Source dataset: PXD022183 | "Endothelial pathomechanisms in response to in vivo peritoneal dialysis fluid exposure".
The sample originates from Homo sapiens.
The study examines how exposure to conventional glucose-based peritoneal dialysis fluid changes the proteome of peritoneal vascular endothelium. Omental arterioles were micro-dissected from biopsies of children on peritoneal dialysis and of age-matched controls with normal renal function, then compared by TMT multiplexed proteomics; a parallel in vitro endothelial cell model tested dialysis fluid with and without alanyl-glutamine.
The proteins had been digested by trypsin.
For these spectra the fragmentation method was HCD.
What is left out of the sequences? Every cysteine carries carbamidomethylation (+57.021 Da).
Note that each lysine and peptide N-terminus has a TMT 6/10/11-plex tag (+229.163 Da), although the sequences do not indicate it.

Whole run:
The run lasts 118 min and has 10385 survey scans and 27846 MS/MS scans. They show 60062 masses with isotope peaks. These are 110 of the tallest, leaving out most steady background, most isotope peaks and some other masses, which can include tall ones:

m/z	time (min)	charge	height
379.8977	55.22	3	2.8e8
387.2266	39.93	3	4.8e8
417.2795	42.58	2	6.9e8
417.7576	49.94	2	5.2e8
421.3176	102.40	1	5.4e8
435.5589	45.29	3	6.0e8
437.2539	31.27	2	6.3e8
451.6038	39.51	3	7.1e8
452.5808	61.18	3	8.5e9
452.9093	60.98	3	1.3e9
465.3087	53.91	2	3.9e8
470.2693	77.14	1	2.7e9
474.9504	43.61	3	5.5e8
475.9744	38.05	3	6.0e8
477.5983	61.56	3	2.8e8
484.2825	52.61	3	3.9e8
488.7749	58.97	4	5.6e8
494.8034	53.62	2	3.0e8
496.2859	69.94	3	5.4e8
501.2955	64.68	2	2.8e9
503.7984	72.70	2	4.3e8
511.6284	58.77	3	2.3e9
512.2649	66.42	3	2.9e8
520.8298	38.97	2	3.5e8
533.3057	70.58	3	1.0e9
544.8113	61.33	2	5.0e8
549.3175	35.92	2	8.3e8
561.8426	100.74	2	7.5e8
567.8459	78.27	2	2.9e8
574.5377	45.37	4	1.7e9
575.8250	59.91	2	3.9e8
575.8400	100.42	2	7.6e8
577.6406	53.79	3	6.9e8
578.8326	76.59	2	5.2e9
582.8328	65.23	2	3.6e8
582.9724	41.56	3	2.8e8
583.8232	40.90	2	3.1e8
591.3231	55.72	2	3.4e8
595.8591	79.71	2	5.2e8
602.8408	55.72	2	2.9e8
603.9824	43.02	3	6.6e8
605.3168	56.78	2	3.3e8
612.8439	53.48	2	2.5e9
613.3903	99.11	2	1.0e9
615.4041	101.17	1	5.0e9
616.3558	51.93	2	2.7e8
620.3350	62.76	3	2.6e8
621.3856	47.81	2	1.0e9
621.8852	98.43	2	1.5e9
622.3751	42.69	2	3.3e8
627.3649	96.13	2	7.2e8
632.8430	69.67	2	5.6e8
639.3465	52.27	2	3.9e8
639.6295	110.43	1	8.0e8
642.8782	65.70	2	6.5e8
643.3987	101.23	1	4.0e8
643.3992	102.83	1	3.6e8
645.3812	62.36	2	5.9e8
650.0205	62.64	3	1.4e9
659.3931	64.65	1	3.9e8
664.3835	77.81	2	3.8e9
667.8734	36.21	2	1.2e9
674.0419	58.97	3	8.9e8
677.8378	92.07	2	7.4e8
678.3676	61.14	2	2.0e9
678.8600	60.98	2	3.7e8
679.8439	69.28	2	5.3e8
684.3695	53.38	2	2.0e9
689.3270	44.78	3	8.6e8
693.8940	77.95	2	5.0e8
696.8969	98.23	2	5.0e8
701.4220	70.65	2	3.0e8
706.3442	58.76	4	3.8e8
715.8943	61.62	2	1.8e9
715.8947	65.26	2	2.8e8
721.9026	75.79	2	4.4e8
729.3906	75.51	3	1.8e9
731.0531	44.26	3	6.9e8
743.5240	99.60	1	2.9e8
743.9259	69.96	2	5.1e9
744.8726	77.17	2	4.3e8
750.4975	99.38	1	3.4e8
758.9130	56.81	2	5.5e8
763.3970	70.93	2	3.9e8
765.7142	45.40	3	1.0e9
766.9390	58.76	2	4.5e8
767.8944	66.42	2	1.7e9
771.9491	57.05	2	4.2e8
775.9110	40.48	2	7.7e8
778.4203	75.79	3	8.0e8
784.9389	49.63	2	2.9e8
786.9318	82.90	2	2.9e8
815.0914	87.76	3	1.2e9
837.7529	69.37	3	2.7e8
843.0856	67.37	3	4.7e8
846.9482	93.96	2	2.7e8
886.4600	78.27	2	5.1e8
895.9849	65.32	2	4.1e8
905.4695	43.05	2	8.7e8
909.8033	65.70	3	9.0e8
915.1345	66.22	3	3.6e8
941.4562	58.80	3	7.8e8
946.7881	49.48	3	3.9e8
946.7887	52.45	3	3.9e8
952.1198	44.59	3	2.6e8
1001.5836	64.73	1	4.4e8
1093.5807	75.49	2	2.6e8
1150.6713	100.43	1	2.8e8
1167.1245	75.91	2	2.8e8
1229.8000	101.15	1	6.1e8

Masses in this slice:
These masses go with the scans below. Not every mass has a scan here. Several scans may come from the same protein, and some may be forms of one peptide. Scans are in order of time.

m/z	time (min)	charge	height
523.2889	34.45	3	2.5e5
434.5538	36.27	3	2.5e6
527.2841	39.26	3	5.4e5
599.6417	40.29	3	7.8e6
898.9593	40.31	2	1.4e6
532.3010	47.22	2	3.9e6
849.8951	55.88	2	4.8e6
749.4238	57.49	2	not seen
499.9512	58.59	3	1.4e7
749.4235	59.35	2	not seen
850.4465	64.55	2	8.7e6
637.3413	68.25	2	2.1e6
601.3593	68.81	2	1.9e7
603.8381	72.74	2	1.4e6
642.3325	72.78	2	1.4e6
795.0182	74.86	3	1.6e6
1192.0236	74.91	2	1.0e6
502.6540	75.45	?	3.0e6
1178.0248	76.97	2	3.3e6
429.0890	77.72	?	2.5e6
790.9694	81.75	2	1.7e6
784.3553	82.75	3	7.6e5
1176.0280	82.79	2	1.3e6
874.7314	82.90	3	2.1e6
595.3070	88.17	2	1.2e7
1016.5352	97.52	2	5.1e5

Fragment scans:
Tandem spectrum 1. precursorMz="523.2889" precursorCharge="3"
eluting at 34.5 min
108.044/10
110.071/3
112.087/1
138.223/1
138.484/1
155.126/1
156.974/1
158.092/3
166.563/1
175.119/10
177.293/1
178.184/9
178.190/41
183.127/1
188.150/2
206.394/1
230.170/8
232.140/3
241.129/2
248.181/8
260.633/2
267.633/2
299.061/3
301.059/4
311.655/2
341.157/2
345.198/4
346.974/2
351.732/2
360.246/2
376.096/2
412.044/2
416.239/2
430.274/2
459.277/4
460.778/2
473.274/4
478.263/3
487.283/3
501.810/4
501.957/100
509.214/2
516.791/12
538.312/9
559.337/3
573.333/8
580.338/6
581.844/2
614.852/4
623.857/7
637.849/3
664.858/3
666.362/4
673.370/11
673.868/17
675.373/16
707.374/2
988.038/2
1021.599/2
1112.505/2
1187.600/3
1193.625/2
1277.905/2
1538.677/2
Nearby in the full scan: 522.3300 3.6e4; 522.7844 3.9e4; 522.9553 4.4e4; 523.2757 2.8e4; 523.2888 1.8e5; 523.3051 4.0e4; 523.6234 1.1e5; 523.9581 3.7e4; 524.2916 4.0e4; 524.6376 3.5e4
Peak identities: 112.087: imm. R-NH3, 158.092: y1-NH3, 175.119: y1, 230.170: whole tag, 345.198: b1, 351.732: b2++, 473.274: b4++, 501.957: p-CH4SO+++, 516.791: b5++, 573.333: b6++, 614.852: b7-H2O++, 623.857: b7++
Assignment: DKNESLTM(ox)R (fairly high, 90%)
From: Nuclear mitotic apparatus protein 1 (NUMA1, Q14980)

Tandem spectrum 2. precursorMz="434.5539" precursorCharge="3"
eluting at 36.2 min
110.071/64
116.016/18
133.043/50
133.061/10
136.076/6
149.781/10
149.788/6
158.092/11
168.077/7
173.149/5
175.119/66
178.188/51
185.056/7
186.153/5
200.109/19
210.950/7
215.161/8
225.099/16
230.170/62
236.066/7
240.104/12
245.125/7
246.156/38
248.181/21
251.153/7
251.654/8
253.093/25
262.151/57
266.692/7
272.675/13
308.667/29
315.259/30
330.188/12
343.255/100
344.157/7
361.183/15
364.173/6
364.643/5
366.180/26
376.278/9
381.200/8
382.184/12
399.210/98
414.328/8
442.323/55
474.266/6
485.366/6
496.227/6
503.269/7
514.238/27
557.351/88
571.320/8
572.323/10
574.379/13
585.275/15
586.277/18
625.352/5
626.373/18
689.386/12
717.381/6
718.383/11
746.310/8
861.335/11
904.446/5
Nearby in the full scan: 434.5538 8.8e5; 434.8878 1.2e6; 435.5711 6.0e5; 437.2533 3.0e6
Peak identities: 110.071: imm. H, 133.043: imm. C(cam), 158.092: y1-NH3, 175.119: y1, 200.109: y3++, 225.099: internal HS, 230.170: whole tag, 245.125: y2-NH3, 253.093: internal DH, 262.151: y2, 315.259: a1, 343.255: b1, 364.643: y6-NH3++, 381.200: y3-H2O, 382.184: y3-NH3, 399.210: y3, 414.328: a2, 442.323: b2, 496.227: y4-H2O, 514.238: y4, 557.351: b3, 585.275: y5, 689.386: a4, 717.381: b4
Assignment: LVDCADHSR (high, 99%)
From: Small COPII coat GTPase SAR1A (SAR1A, Q9NR31)

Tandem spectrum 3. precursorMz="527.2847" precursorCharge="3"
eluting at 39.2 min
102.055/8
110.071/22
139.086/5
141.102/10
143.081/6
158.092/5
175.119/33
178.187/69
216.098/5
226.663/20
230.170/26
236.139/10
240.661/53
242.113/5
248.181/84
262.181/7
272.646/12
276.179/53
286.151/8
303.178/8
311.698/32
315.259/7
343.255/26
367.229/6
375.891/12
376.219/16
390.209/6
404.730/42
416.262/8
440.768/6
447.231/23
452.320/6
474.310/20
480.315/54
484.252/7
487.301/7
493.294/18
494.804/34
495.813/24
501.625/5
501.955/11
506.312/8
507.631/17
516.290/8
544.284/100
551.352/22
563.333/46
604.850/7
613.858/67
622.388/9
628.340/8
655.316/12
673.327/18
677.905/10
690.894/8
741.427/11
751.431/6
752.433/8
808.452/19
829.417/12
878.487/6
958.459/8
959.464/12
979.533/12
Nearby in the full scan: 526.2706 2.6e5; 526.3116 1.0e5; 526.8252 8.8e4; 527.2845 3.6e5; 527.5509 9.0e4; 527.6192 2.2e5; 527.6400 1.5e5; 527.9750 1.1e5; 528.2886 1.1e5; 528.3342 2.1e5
Peak identities: 102.055: imm. E, 110.071: imm. H, 143.081: internal AA, 158.092: y1-NH3, 175.119: y1, 216.098: internal SQ, 230.170: whole tag, 240.661: b2++, 242.113: internal PGS, 272.646: y5++, 276.179: b3++, 286.151: y2-NH3, 303.178: y2, 311.698: b4++, 315.259: a1, 343.255: b1, 376.219: b5++, 390.209: y3, 404.730: b6++, 447.231: y4, 452.320: a2, 480.315: b2, 544.284: y5, 551.352: b3, 622.388: b4, 655.316: y6-H2O, 673.327: y6, 751.431: b5, 808.452: b6, 829.417: y8, 958.459: y9
Assignment: LHAAEGVEPGSQR (high, 99%)
From: Ubiquitin domain-containing protein 2 (UBTD2, Q8WUN7)

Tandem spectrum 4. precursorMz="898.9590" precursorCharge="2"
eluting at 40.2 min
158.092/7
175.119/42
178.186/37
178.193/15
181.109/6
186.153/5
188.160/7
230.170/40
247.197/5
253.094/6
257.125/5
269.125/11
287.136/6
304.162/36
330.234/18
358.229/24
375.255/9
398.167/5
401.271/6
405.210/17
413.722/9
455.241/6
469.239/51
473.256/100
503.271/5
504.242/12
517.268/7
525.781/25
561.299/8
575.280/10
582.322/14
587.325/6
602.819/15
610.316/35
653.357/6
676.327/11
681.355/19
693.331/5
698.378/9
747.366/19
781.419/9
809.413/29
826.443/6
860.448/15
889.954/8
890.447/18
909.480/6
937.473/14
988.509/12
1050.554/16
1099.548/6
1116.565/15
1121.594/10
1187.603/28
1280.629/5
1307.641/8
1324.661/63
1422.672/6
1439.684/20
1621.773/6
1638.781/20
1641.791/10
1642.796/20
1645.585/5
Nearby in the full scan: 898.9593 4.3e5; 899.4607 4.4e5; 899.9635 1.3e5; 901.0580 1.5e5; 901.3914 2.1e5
Peak identities: 158.092: y1-NH3, 175.119: y1, 230.170: whole tag, 253.094: internal DH, 257.125: internal QQ, 287.136: y2-NH3, 304.162: y2, 330.234: a1, 358.229: b1, 455.241: b2-H2O, 473.256: b2, 504.242: y4, 517.268: b7-NH3++, 525.781: b7++, 561.299: b8++, 575.280: y5, 582.322: a3, 602.819: b9-H2O++, 610.316: b3, 653.357: a4, 676.327: y6, 681.355: b4, 747.366: y7, 781.419: a5, 809.413: b5, 860.448: y8, 889.954: p-H2O++, 890.447: p-NH3++, 909.480: a6, 937.473: b6, 988.509: y9, 1050.554: b7, 1099.548: y10-NH3, 1116.565: y10, 1121.594: b8, 1187.603: y11, 1307.641: y12-NH3, 1324.661: y12, 1422.672: y13-NH3, 1439.684: y13
Assignment: QDHAQQLATAAEER (high, 99%)
From: Nuclear mitotic apparatus protein 1 (NUMA1, Q14980)

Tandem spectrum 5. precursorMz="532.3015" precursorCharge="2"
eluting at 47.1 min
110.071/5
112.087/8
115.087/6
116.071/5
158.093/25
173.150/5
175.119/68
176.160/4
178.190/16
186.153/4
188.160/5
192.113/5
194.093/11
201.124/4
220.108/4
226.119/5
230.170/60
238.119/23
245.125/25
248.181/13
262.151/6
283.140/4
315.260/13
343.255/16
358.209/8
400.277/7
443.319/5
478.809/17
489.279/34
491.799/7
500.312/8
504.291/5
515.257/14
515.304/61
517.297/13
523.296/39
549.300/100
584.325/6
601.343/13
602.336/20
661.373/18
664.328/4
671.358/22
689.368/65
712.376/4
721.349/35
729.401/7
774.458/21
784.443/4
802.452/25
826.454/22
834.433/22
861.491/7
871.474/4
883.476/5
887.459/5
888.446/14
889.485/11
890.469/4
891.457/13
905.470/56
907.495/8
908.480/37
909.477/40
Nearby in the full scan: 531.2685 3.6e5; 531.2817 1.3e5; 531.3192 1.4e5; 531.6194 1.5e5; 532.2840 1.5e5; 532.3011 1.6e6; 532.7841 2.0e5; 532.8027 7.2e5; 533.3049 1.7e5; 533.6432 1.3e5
Peak identities: 112.087: imm. R-NH3, 158.093: y1-NH3, 175.119: y1, 201.124: internal SL, 230.170: whole tag, 245.125: y2-NH3, 262.151: y2, 315.260: a1, 343.255: b1, 358.209: y3-NH3, 400.277: b2, 515.304: b3, 523.296: p-H2O++, 549.300: y5, 584.325: b4-H2O, 602.336: b4, 661.373: a5, 664.328: y6, 671.358: b5-H2O, 689.368: b5, 721.349: y7, 774.458: a6, 784.443: b6-H2O, 802.452: b6, 861.491: a7, 871.474: b7-H2O, 889.485: b7
Assignment: LGDSSLSR (high, 99%)
From: Eukaryotic translation initiation factor 3 subunit A (EIF3A, Q14152)

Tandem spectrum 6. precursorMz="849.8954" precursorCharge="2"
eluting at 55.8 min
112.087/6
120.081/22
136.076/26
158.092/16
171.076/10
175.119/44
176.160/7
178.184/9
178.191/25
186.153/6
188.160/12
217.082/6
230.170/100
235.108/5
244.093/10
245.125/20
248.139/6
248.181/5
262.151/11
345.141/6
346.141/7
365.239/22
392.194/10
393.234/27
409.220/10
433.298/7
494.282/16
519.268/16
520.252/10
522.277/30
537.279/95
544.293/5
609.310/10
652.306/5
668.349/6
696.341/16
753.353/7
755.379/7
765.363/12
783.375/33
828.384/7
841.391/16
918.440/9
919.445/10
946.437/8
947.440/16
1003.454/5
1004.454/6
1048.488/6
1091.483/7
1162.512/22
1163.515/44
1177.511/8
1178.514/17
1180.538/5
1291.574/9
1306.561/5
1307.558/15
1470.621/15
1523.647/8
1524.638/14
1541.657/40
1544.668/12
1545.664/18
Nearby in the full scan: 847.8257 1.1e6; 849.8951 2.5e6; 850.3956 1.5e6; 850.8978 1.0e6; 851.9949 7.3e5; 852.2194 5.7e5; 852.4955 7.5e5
Peak identities: 112.087: imm. R-NH3, 120.081: imm. F, 136.076: imm. Y, 158.092: y1-NH3, 175.119: y1, 217.082: internal ES, 230.170: whole tag, 235.108: internal FS, 244.093: internal DQ, 245.125: y2-NH3, 262.151: y2, 345.141: internal TDQ, 365.239: a1, 392.194: y3-NH3, 393.234: b1, 409.220: y3, 494.282: a2, 519.268: y4-H2O, 520.252: y4-NH3, 522.277: b2, 537.279: y4, 609.310: b3, 652.306: y5, 668.349: a4, 696.341: b4, 753.353: y6, 755.379: a5, 765.363: b5-H2O, 783.375: b5, 918.440: a6, 919.445: a6 13C, 946.437: b6, 1003.454: y8, 1004.454: y8 13C, 1162.512: b8, 1177.511: y10, 1306.561: y11
Assignment: YESSSYTDQFSR (high, 99%)
From: Tight junction protein 1 (TJP1, Q07157)

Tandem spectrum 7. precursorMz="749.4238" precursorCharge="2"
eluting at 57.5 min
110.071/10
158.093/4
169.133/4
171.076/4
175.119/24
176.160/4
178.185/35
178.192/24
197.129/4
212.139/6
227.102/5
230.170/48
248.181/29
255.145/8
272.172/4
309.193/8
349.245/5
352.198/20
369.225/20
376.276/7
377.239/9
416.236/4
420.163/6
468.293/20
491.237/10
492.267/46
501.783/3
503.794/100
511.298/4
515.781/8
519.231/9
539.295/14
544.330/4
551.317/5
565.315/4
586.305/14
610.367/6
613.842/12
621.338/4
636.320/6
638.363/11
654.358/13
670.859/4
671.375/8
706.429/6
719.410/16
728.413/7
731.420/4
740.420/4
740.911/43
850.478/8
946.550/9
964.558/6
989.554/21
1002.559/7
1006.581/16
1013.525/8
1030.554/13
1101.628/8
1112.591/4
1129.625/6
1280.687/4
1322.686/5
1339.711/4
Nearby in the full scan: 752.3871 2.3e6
Peak identities: 158.093: y1-NH3, 169.133: internal PV-CO, 175.119: y1, 197.129: internal PV, 230.170: whole tag, 255.145: y2-NH3, 272.172: y2, 349.245: a1, 352.198: y3-NH3, 369.225: y3, 377.239: b1, 468.293: y4, 492.267: b2, 503.794: y9++, 515.781: b7++, 539.295: internal PVRGE, 565.315: b8++, 613.842: b9++, 638.363: internal PVRGEV, 654.358: y6, 740.420: p-H2O++, 740.911: p-NH3++, 989.554: y9-NH3, 1002.559: a7, 1006.581: y9, 1013.525: b7-NH3, 1030.554: b7, 1101.628: a8, 1112.591: b8-NH3, 1129.625: b8
Assignment: FDPVRGEVPPR (high, 99%)
From: Hemopexin (HPX, P02790)

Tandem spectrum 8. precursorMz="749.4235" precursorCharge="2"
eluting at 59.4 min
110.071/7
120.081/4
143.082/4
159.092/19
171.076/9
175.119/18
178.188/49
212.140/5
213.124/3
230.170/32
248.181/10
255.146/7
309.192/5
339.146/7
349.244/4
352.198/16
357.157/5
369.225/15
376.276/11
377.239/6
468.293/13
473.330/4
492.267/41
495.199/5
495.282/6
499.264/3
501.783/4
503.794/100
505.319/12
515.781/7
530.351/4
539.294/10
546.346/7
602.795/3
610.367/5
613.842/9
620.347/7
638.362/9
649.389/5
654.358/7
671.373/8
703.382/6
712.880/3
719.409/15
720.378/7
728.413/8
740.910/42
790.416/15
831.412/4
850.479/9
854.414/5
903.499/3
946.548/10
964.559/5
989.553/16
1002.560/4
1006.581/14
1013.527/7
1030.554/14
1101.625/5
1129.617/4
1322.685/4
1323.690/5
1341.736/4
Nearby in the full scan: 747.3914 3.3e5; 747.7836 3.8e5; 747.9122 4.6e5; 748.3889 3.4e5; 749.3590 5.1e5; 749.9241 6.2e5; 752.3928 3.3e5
Same precursor as scan 7, but 2 min later. The peaks in common include scan 7's b8, b9++, y1, y3, y4, y6, y9 and y9++.
Peak identities: 120.081: imm. F, 175.119: y1, 230.170: whole tag, 255.146: y2-NH3, 349.244: a1, 352.198: y3-NH3, 369.225: y3, 377.239: b1, 468.293: y4, 492.267: b2, 495.282: y9-NH3++, 503.794: y9++, 515.781: b7++, 539.294: internal PVRGE, 613.842: b9++, 638.362: internal PVRGEV, 654.358: y6, 740.910: p-NH3++, 989.553: y9-NH3, 1002.560: a7, 1006.581: y9, 1013.527: b7-NH3, 1030.554: b7, 1101.625: a8, 1129.617: b8
Assignment: FDPVRGEVPPR (high, 99%)
From: Hemopexin (HPX, P02790)

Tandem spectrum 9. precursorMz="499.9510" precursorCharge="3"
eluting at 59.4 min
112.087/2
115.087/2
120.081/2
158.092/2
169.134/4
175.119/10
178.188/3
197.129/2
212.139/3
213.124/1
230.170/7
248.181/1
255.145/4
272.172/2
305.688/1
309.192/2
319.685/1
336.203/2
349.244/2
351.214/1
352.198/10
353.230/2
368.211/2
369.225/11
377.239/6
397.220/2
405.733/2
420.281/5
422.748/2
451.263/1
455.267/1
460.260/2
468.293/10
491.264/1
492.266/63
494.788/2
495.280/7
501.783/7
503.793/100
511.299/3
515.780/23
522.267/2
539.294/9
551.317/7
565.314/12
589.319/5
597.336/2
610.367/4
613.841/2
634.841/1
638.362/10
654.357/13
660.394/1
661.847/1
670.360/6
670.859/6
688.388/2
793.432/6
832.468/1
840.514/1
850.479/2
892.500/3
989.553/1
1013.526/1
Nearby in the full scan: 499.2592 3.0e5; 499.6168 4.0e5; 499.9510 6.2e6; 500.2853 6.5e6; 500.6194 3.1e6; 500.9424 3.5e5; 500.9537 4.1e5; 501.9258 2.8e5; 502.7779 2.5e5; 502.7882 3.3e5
Same neutral mass as scan 8, in a different charge state and at about the same time. Recurring here: scan 8's b2, b7++, b9++, y1, y3, y4, y6 and y9++.
Peak identities: 112.087: imm. R-NH3, 120.081: imm. F, 158.092: y1-NH3, 169.134: internal PV-CO, 175.119: y1, 197.129: internal PV, 230.170: whole tag, 255.145: y2-NH3, 272.172: y2, 349.244: a1, 351.214: y3-H2O, 352.198: y3-NH3, 353.230: internal PVR, 369.225: y3, 377.239: b1, 397.220: y7-NH3++, 405.733: y7++, 422.748: b5++, 451.263: b6++, 455.267: y8++, 468.293: y4, 492.266: b2, 494.788: y9-H2O++, 495.280: y9-NH3++, 503.793: y9++, 515.780: b7++, 539.294: internal PVRGE, 565.314: b8++, 589.319: b3, 597.336: y5, 613.841: b9++, 638.362: internal PVRGEV, 654.357: y6, 660.394: a4, 688.388: b4, 793.432: y7-NH3, 892.500: y8-NH3, 989.553: y9-NH3, 1013.526: b7-NH3
Assignment: FDPVRGEVPPR (high, 99%)
From: Hemopexin (HPX, P02790)

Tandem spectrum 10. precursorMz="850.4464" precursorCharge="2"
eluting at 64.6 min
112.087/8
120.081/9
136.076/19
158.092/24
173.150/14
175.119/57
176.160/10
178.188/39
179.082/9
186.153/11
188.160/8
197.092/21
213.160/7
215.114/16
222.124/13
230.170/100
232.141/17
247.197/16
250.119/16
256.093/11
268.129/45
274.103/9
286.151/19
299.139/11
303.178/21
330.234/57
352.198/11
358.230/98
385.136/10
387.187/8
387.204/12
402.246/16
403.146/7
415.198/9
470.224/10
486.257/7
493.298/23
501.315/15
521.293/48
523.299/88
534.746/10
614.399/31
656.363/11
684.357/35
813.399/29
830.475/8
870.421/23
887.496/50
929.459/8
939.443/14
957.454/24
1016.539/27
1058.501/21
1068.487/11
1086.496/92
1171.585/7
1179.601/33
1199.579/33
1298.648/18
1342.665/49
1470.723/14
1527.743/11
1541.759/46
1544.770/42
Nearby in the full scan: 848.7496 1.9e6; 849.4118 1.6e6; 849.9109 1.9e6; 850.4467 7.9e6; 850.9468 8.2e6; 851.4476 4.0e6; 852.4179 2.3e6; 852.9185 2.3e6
Peak identities: 112.087: imm. R-NH3, 136.076: imm. Y, 158.092: y1-NH3, 175.119: y1, 213.160: internal IV, 215.114: y2-NH3, 230.170: whole tag, 232.141: y2, 256.093: internal EGS-H2O, 274.103: internal EGS, 286.151: y3-NH3, 303.178: y3, 330.234: a1, 358.230: b1, 387.187: internal GSEI, 402.246: y4, 403.146: internal EGSE, 493.298: a2, 501.315: y5, 521.293: b2, 614.399: y6, 656.363: a3, 684.357: b3, 813.399: b4, 830.475: y8, 870.421: b5, 887.496: y9, 929.459: a6, 939.443: b6-H2O, 957.454: b6, 1016.539: y10, 1058.501: a7, 1068.487: b7-H2O, 1086.496: b7, 1171.585: a8, 1179.601: y11, 1199.579: b8, 1298.648: b9, 1342.665: y12
Assignment: QYYEGSEIVVAGR (high, 99%)
From: Inter-alpha-trypsin inhibitor heavy chain H1 (ITIH1, P19827)

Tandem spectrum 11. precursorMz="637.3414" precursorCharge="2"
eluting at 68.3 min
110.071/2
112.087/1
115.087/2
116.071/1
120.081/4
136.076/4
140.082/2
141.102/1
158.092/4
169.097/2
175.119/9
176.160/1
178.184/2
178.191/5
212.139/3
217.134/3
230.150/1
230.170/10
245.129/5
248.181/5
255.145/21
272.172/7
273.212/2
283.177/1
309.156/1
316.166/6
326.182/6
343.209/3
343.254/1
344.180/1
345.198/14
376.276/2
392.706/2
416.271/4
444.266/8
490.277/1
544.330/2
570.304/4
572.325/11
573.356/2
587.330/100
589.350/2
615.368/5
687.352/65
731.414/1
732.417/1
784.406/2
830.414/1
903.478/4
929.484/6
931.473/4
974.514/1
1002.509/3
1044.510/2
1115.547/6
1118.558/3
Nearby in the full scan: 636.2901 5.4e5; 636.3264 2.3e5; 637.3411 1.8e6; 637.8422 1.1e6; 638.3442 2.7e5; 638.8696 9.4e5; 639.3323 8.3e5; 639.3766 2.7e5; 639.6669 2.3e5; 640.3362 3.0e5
Peak identities: 112.087: imm. R-NH3, 120.081: imm. F, 141.102: internal AP-CO, 158.092: y1-NH3, 169.097: internal AP, 175.119: y1, 217.134: internal PF-CO, 230.170: whole tag, 245.129: internal PF, 255.145: y2-NH3, 272.172: y2, 316.166: internal PFA, 326.182: y3-NH3, 343.209: y3, 345.198: b1, 416.271: a2, 444.266: b2, 490.277: y4, 544.330: a3, 570.304: y5-NH3, 572.325: b3, 587.330: y5, 687.352: b4, 784.406: b5, 830.414: y7, 903.478: a6, 929.484: y8, 931.473: b6, 974.514: a7, 1002.509: b7
Assignment: DVQDPFAPR (high, 99%)
From: Transcription elongation factor A protein-like 3 (TCEAL3, Q969E4) (or a close relative)

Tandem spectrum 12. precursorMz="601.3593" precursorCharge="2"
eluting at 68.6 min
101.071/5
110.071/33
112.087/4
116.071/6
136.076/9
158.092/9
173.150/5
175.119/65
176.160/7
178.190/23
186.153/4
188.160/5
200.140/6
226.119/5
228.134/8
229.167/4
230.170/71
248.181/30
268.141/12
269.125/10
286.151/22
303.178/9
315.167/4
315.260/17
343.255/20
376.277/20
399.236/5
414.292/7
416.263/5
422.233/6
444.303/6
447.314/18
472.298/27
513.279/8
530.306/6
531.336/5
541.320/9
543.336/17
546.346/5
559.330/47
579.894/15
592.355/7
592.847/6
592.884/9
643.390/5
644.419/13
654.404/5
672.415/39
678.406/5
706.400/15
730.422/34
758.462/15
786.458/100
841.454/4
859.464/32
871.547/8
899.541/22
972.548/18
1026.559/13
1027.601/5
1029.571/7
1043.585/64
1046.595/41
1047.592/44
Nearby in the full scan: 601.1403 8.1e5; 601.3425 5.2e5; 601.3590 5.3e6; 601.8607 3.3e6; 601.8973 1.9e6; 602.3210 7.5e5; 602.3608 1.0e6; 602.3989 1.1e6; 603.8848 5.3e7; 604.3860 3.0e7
Peak identities: 101.071: imm. Q, 112.087: imm. R-NH3, 158.092: y1-NH3, 175.119: y1, 200.140: internal LN-CO, 228.134: internal LN, 230.170: whole tag, 286.151: y2-NH3, 303.178: y2, 315.167: internal SLN, 315.260: a1, 343.255: b1, 399.236: y3-NH3, 416.263: y3, 444.303: a2, 472.298: b2, 513.279: y4-NH3, 530.306: y4, 531.336: a3, 541.320: b3-H2O, 559.330: b3, 592.355: p-H2O++, 592.847: p-NH3++, 643.390: y5, 644.419: a4, 654.404: b4-H2O, 672.415: b4, 730.422: y6, 758.462: a5, 786.458: b5, 841.454: y7-H2O, 859.464: y7, 871.547: a6, 899.541: b6, 1027.601: b7
Assignment: LESLNIQR (high, 99%)
From: Eukaryotic translation initiation factor 3 subunit A (EIF3A, Q14152)

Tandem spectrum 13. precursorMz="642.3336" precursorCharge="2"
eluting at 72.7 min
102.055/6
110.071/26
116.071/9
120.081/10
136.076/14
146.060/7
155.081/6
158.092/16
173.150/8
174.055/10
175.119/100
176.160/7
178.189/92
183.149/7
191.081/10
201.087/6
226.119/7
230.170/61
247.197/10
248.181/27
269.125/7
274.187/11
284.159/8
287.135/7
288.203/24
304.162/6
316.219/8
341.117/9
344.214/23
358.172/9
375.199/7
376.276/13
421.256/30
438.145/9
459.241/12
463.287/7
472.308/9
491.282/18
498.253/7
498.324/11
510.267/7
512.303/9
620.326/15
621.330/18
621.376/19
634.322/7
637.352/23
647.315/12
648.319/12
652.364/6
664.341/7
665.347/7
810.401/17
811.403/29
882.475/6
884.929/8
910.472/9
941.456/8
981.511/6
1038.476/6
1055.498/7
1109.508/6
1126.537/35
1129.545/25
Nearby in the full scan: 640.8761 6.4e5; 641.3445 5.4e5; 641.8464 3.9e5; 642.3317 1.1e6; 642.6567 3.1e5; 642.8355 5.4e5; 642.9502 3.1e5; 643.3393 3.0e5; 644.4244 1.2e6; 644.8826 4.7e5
Peak identities: 102.055: imm. E, 120.081: imm. F, 158.092: y1-NH3, 175.119: y1, 230.170: whole tag, 287.135: y2-NH3, 304.162: y2, 316.219: a1, 344.214: b1, 358.172: y3-NH3, 375.199: y3, 463.287: a2, 491.282: b2, 620.326: b3, 647.315: y5-NH3, 664.341: y5, 810.401: b4
Assignment: NFEW(kyn)VAER (fairly high, 90%)
From: Bifunctional phosphoribosylaminoimidazole carboxylase/phosphoribosylaminoimidazole succinocarboxamide synthetase (PAICS, P22234)

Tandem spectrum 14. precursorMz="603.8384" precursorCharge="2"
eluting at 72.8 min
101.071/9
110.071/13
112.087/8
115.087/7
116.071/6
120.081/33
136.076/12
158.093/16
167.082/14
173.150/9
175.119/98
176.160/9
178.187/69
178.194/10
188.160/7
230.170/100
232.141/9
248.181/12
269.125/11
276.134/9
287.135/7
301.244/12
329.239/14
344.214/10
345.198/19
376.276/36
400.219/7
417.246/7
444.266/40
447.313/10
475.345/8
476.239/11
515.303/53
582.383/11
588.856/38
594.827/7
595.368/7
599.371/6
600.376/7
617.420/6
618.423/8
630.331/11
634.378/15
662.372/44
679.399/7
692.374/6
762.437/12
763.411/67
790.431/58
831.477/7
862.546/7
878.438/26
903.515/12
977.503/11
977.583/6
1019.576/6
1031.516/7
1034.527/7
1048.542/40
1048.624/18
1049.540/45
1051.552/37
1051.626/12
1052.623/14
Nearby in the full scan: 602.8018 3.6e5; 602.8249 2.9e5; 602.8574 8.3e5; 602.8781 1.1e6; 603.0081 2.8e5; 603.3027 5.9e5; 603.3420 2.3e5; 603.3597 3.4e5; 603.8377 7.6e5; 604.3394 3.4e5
Peak identities: 101.071: imm. Q, 112.087: imm. R-NH3, 120.081: imm. F, 158.093: y1-NH3, 175.119: y1, 230.170: whole tag, 276.134: internal FQ, 287.135: y2-NH3, 301.244: a1, 329.239: b1, 400.219: y3-NH3, 417.246: y3, 444.266: b2, 515.303: b3, 634.378: a4, 662.372: b4, 692.374: y5, 762.437: a5, 763.411: y6, 790.431: b5, 878.438: y7, 903.515: b6
Assignment: VDAFQLER (high, 99%)
From: Eukaryotic translation initiation factor 3 subunit A (EIF3A, Q14152)

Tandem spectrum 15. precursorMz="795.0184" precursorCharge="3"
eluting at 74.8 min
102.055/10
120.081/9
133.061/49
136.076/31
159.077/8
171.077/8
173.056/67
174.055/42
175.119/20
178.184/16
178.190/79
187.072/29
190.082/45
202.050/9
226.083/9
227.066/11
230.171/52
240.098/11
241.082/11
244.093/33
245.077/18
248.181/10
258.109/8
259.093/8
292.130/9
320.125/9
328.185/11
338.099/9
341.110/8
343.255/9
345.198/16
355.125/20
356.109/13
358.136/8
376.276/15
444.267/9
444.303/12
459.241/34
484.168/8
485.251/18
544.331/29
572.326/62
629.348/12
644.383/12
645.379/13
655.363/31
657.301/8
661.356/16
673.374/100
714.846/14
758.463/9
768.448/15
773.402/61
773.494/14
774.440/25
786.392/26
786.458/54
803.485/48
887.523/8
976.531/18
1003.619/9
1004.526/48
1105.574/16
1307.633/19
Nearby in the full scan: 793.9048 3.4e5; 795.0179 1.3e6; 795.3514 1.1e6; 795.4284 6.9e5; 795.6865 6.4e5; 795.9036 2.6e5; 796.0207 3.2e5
Peak identities: 102.055: imm. E, 133.061: y1, 159.077: internal GE-CO, 173.056: y2-NH3, 187.072: internal GE, 190.082: y2, 227.066: internal DE-H2O, 230.171: whole tag, 240.098: internal EAG-H2O, 241.082: internal EE-H2O, 244.093: internal DQ, 245.077: internal DE, 258.109: internal EAG, 259.093: internal EE, 292.130: internal W(diox)T-CO, 320.125: internal W(diox)T, 345.198: b1, 358.136: y4-H2O, 459.241: b2, 544.331: a3, 572.326: b3, 645.379: a4, 655.363: b4-H2O, 673.374: b4, 758.463: a5, 768.448: b5-H2O, 786.458: b5, 976.531: a6, 1004.526: b6, 1105.574: b7, 1307.633: b9
Assignment: DNLTLW(diox)TSDQQDEEAGEGN (fairly high, 90%)
From: 14-3-3 protein eta (YWHAH, Q04917)

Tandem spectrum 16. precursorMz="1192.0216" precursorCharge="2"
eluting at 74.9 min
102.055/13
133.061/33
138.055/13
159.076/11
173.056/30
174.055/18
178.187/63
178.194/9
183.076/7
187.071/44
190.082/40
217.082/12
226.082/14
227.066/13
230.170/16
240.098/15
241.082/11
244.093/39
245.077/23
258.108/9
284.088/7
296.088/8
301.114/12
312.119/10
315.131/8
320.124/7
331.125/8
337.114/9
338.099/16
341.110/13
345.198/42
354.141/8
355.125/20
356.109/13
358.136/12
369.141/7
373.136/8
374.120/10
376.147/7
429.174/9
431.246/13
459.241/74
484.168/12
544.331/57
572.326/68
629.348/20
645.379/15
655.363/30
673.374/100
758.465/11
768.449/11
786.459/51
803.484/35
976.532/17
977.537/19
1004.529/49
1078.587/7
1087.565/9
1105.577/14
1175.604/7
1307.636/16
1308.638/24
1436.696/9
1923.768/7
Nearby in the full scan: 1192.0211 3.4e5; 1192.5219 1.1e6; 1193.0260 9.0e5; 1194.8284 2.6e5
The same neutral mass as scan 15, at another charge and at about the same time. The peaks in common include that scan's b3, b4, b5, b6, b7, b9, y1 and y2.
Peak identities: 102.055: imm. E, 133.061: y1, 159.076: internal GE-CO, 173.056: y2-NH3, 187.071: internal GE, 190.082: y2, 217.082: internal DE-CO, 227.066: internal DE-H2O, 230.170: whole tag, 240.098: internal EAG-H2O, 244.093: internal DQ, 245.077: internal DE, 258.108: internal EAG, 301.114: y3-H2O, 315.131: internal AGEG, 320.124: internal W(diox)T, 331.125: internal SDQ, 345.198: b1, 355.125: internal QDE-H2O, 356.109: internal DEE-H2O, 358.136: y4-H2O, 373.136: internal QDE, 374.120: internal DEE, 376.147: y4, 429.174: y5-H2O, 431.246: a2, 459.241: b2, 544.331: a3, 572.326: b3, 645.379: a4, 655.363: b4-H2O, 673.374: b4, 758.465: a5, 768.449: b5-H2O, 786.459: b5, 976.532: a6, 977.537: a6 13C, 1004.529: b6, 1087.565: b7-H2O, 1105.577: b7, 1307.636: b9, 1308.638: b9 13C
Assignment: DNLTLW(diox)TSDQQDEEAGEGN (fairly high, 90%)
From: 14-3-3 protein eta (YWHAH, Q04917)

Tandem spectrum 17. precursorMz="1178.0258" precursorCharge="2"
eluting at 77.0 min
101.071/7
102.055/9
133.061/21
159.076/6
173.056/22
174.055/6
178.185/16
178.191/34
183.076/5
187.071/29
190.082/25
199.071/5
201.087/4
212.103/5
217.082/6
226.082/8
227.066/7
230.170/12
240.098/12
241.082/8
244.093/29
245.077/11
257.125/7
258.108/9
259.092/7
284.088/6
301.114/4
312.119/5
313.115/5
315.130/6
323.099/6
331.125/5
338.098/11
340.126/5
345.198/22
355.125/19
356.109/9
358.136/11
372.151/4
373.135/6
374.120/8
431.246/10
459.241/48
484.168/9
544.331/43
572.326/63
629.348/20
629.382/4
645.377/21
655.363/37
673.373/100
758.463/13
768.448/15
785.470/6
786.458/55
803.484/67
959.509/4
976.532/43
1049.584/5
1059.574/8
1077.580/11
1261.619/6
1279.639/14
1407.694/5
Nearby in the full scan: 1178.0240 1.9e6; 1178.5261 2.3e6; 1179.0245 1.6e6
Against scan 16, this peptide measures about 27.99 Da lighter. Shared peaks include scan 16's b1, b2, b3, b4, b5, y1 and y2. Shifted by that mass: scan 16's b6 to 976.532, b7 to 1077.580, b9 to 1279.639.
Peak identities: 101.071: imm. Q, 102.055: imm. E, 133.061: y1, 159.076: internal GE-CO, 173.056: y2-NH3, 183.076: internal EA-H2O, 187.071: internal GE, 190.082: y2, 201.087: internal EA, 217.082: internal DE-CO, 227.066: internal DE-H2O, 230.170: whole tag, 240.098: internal EAG-H2O, 241.082: internal EE-H2O, 244.093: internal DQ, 245.077: internal DE, 257.125: internal QQ, 258.108: internal EAG, 259.092: internal EE, 301.114: y3-H2O, 313.115: internal SDQ-H2O, 315.130: internal AGEG, 331.125: internal SDQ, 345.198: b1, 355.125: internal QDE-H2O, 356.109: internal DEE-H2O, 358.136: y4-H2O, 372.151: internal DQQ, 373.135: internal QDE, 374.120: internal DEE, 431.246: a2, 459.241: b2, 544.331: a3, 572.326: b3, 645.377: a4, 655.363: b4-H2O, 673.373: b4, 758.463: a5, 768.448: b5-H2O, 786.458: b5, 959.509: b6-NH3, 976.532: b6, 1049.584: a7, 1059.574: b7-H2O, 1077.580: b7, 1261.619: b9-H2O, 1279.639: b9, 1407.694: b10
Assignment: DNLTLW(kyn)TSDQQDEEAGEGN (fairly high, 90%)
From: 14-3-3 protein eta (YWHAH, Q04917)

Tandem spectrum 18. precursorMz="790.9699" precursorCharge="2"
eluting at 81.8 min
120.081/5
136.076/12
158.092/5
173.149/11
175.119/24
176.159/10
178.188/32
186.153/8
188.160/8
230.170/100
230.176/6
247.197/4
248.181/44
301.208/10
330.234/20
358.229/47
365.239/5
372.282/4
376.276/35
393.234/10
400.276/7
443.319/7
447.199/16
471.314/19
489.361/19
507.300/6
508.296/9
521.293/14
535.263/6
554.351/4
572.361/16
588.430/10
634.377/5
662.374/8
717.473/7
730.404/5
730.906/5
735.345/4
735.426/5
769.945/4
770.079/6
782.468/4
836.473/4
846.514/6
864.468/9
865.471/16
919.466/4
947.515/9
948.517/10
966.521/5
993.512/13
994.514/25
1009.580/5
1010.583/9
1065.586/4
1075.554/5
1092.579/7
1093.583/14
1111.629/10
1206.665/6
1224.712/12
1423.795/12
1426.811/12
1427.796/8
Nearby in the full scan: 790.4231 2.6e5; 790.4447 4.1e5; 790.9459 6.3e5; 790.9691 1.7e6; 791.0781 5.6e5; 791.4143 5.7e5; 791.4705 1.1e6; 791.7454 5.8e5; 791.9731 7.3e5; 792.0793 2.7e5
Peak identities: 136.076: imm. Y, 230.170: whole tag, 330.234: a1, 358.229: b1, 376.276: y1, 443.319: a2, 471.314: b2, 489.361: y2, 554.351: b3-H2O, 572.361: b3, 588.430: y3, 717.473: y4, 735.426: b4, 836.473: a5, 846.514: y5, 864.468: b5, 993.512: b6, 1009.580: y6, 1075.554: b7-NH3, 1092.579: b7
Assignment: QLTYEEVLK (high, 99%)
From: Inter-alpha-trypsin inhibitor heavy chain H1 (ITIH1, P19827)

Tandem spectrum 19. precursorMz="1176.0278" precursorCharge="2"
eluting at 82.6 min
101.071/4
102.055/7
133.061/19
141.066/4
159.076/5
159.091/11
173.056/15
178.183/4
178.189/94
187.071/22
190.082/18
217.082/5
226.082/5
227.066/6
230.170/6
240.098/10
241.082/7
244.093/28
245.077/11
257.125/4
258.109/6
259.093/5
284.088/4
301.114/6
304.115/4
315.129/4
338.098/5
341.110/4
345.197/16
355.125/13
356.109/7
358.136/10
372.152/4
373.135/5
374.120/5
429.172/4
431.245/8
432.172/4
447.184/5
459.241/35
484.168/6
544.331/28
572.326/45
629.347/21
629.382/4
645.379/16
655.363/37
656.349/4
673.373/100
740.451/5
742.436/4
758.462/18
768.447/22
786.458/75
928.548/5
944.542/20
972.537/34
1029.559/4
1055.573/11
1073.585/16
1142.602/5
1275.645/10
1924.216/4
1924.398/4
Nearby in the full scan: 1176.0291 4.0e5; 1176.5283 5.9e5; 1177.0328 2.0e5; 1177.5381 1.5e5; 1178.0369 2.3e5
Compared with scan 17, this peptide measures about 4.00 Da lighter. Recurring here: scan 17's b1, b2, b3, b4, b5, y1 and y2. Moved by the same mass: scan 17's b6 to 972.537, b7 to 1073.585, b9 to 1275.645.
Peak identities: 101.071: imm. Q, 102.055: imm. E, 133.061: y1, 159.076: internal GE-CO, 159.091: imm. W, 173.056: y2-NH3, 187.071: internal GE, 190.082: y2, 217.082: internal DE-CO, 227.066: internal DE-H2O, 230.170: whole tag, 240.098: internal EAG-H2O, 241.082: internal EE-H2O, 244.093: internal DQ, 245.077: internal DE, 257.125: internal QQ, 258.109: internal EAG, 259.093: internal EE, 301.114: y3-H2O, 304.115: internal TSD, 315.129: internal AGEG, 345.197: b1, 355.125: internal QDE-H2O, 356.109: internal DEE-H2O, 358.136: y4-H2O, 372.152: internal DQQ, 373.135: internal QDE, 374.120: internal DEE, 429.172: y5-H2O, 431.245: a2, 432.172: internal TSDQ, 447.184: y5, 459.241: b2, 544.331: a3, 572.326: b3, 645.379: a4, 655.363: b4-H2O, 656.349: b4-NH3, 673.373: b4, 758.462: a5, 768.447: b5-H2O, 786.458: b5, 944.542: a6, 972.537: b6, 1055.573: b7-H2O, 1073.585: b7, 1142.602: b8-H2O, 1275.645: b9
Assignment: DNLTLWTSDQQDEEAGEGN (high, 99%)
From: 14-3-3 protein eta (YWHAH, Q04917)

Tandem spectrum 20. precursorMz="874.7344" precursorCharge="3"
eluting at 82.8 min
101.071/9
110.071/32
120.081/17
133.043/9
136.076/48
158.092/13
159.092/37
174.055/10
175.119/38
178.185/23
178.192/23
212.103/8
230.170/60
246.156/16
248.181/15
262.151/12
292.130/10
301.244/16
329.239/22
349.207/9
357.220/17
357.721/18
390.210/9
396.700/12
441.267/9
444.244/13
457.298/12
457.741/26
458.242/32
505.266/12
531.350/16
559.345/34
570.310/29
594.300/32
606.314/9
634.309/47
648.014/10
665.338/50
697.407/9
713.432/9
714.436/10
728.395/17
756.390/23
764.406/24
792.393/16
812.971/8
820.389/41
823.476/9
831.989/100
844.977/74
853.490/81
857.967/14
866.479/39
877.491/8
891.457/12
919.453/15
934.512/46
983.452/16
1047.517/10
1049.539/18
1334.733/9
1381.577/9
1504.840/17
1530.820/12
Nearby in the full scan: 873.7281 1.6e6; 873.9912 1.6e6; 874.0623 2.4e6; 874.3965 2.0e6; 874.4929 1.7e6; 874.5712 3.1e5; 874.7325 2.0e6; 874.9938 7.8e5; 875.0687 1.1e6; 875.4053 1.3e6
Peak identities: 101.071: imm. Q, 120.081: imm. F, 133.043: imm. C(cam), 136.076: imm. Y, 158.092: y1-NH3, 159.092: imm. W, 175.119: y1, 230.170: whole tag, 262.151: y2, 390.210: y3, 441.267: b3-CH4SO, 505.266: b3, 570.310: b4-CH4SO, 594.300: y5, 606.314: a4, 634.309: b4, 665.338: y6, 756.390: b5-CH4SO, 764.406: y7, 792.393: a5, 820.389: b5, 877.491: y8, 919.453: b6-CH4SO, 934.512: y9, 983.452: b6, 1047.517: b7-CH4SO, 1049.539: y10
Assignment: AGM(ox)EWYQTCSNN(deam)GLVAGFQSR (high, 99%)
From: Dermatopontin (DPT, Q07507)

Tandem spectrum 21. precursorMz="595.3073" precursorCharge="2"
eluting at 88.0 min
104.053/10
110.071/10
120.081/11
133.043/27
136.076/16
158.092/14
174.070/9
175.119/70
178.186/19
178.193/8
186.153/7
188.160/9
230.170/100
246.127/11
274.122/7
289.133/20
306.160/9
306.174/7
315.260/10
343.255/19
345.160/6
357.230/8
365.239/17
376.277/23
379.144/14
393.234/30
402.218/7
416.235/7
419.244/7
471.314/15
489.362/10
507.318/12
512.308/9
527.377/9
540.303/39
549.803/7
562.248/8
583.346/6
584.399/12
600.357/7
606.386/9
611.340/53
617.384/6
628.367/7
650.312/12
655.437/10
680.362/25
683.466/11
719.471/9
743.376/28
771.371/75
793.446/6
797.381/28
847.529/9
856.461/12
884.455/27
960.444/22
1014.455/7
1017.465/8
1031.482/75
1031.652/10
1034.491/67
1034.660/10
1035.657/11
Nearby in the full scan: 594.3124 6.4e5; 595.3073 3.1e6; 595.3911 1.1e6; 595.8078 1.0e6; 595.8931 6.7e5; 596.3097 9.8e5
Peak identities: 104.053: imm. M, 120.081: imm. F, 133.043: imm. C(cam), 136.076: imm. Y, 158.092: y1-NH3, 175.119: y1, 230.170: whole tag, 289.133: y2-NH3, 306.160: y2, 345.160: internal ACL, 365.239: a1, 379.144: internal FAC, 393.234: b1, 402.218: y3-NH3, 419.244: y3, 512.308: a2, 540.303: b2, 562.248: y4-NH3, 583.346: a3, 611.340: b3, 650.312: y5, 743.376: a4, 771.371: b4, 797.381: y6, 856.461: a5, 884.455: b5
Assignment: YFACLMR (high, 99%)
From: NADH dehydrogenase [ubiquinone] 1 beta subcomplex subunit 9 (NDUFB9, Q9Y6M9)

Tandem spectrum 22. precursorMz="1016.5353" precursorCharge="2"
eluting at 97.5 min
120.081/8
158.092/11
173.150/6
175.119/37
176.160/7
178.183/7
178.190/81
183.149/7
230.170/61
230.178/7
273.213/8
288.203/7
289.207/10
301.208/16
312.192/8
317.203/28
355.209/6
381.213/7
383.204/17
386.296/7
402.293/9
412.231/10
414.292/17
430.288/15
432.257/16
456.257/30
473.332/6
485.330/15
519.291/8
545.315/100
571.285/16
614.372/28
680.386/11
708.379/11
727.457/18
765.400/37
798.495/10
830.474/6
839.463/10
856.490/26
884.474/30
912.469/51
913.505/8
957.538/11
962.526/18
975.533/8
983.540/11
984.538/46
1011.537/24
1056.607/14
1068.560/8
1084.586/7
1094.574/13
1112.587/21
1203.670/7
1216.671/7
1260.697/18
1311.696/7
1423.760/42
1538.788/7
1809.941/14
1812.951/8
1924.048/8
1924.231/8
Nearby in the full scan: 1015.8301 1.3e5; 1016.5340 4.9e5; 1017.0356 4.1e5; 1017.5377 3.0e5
Peak identities: 120.081: imm. F, 158.092: y1-NH3, 175.119: y1, 230.170: whole tag, 288.203: y2, 289.207: a1, 312.192: internal TPL, 317.203: b1, 402.293: a2, 430.288: b2, 545.315: b3, 680.386: a4, 708.379: b4, 765.400: b5, 856.490: y8-CH4SO, 884.474: a6, 912.469: b6, 957.538: y9-CH4SO, 983.540: a7, 984.538: p-CH4SO++, 1011.537: b7, 1056.607: y10-CH4SO, 1084.586: a8, 1094.574: b8-H2O, 1112.587: b8, 1203.670: y11-CH4SO, 1260.697: y12-CH4SO, 1423.760: b11, 1538.788: y14-CH4SO
Assignment: SLDYGFVTPLTSM(ox)SIR (medium, 70%); SLDYGFVTP(ox)LTSMSIR (very low, 25%)
Localization is not certain.
From: Inter-alpha-trypsin inhibitor heavy chain H1 (ITIH1, P19827)

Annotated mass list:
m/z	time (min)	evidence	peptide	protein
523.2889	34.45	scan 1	DKNESLTM(ox)R	NUMA1
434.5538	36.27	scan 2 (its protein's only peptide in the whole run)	LVDCADHSR	SAR1A (rests on one peptide)
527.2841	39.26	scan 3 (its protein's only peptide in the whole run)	LHAAEGVEPGSQR	UBTD2 (rests on one peptide)
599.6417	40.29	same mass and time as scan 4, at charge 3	QDHAQQLATAAEER	NUMA1
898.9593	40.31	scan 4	QDHAQQLATAAEER	NUMA1
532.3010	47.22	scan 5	LGDSSLSR	EIF3A
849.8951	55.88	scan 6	YESSSYTDQFSR	TJP1
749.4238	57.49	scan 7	FDPVRGEVPPR	HPX
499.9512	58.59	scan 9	FDPVRGEVPPR	HPX
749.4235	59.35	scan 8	FDPVRGEVPPR	HPX
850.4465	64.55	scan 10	QYYEGSEIVVAGR	ITIH1
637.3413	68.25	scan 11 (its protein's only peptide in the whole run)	DVQDPFAPR	TCEAL3 (or a close relative) (rests on one peptide)
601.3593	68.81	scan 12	LESLNIQR	EIF3A
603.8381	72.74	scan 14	VDAFQLER	EIF3A
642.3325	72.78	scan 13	NFEW(kyn)VAER	PAICS
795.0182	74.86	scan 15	DNLTLW(diox)TSDQQDEEAGEGN	YWHAH
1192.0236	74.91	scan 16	DNLTLW(diox)TSDQQDEEAGEGN	YWHAH
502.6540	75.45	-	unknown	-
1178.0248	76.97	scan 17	DNLTLW(kyn)TSDQQDEEAGEGN	YWHAH
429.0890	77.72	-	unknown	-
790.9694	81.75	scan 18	QLTYEEVLK	ITIH1
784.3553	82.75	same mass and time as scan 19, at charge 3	DNLTLWTSDQQDEEAGEGN	YWHAH
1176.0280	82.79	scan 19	DNLTLWTSDQQDEEAGEGN	YWHAH
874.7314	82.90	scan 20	AGM(ox)EWYQTCSNN(deam)GLVAGFQSR	DPT
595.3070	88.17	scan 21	YFACLMR	NDUFB9
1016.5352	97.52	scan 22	SLDYGFVTPLTSM(ox)SIR (site uncertain)	ITIH1

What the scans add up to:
- Scans 1 and 4: 2 peptides of Nuclear mitotic apparatus protein 1 (NUMA1, Q14980). These scans cover residues 283-291 and 579-592 of its 2115 residues.
- Scans 5, 12 and 14: 3 peptides of Eukaryotic translation initiation factor 3 subunit A (EIF3A, Q14152). These scans cover residues 462-469, 582-589 and 878-885 of its 1382 residues.
- Scans 10, 18 and 22: 3 peptides of Inter-alpha-trypsin inhibitor heavy chain H1 (ITIH1, P19827). These scans cover residues 161-169, 502-514 and 597-612 of its 911 residues.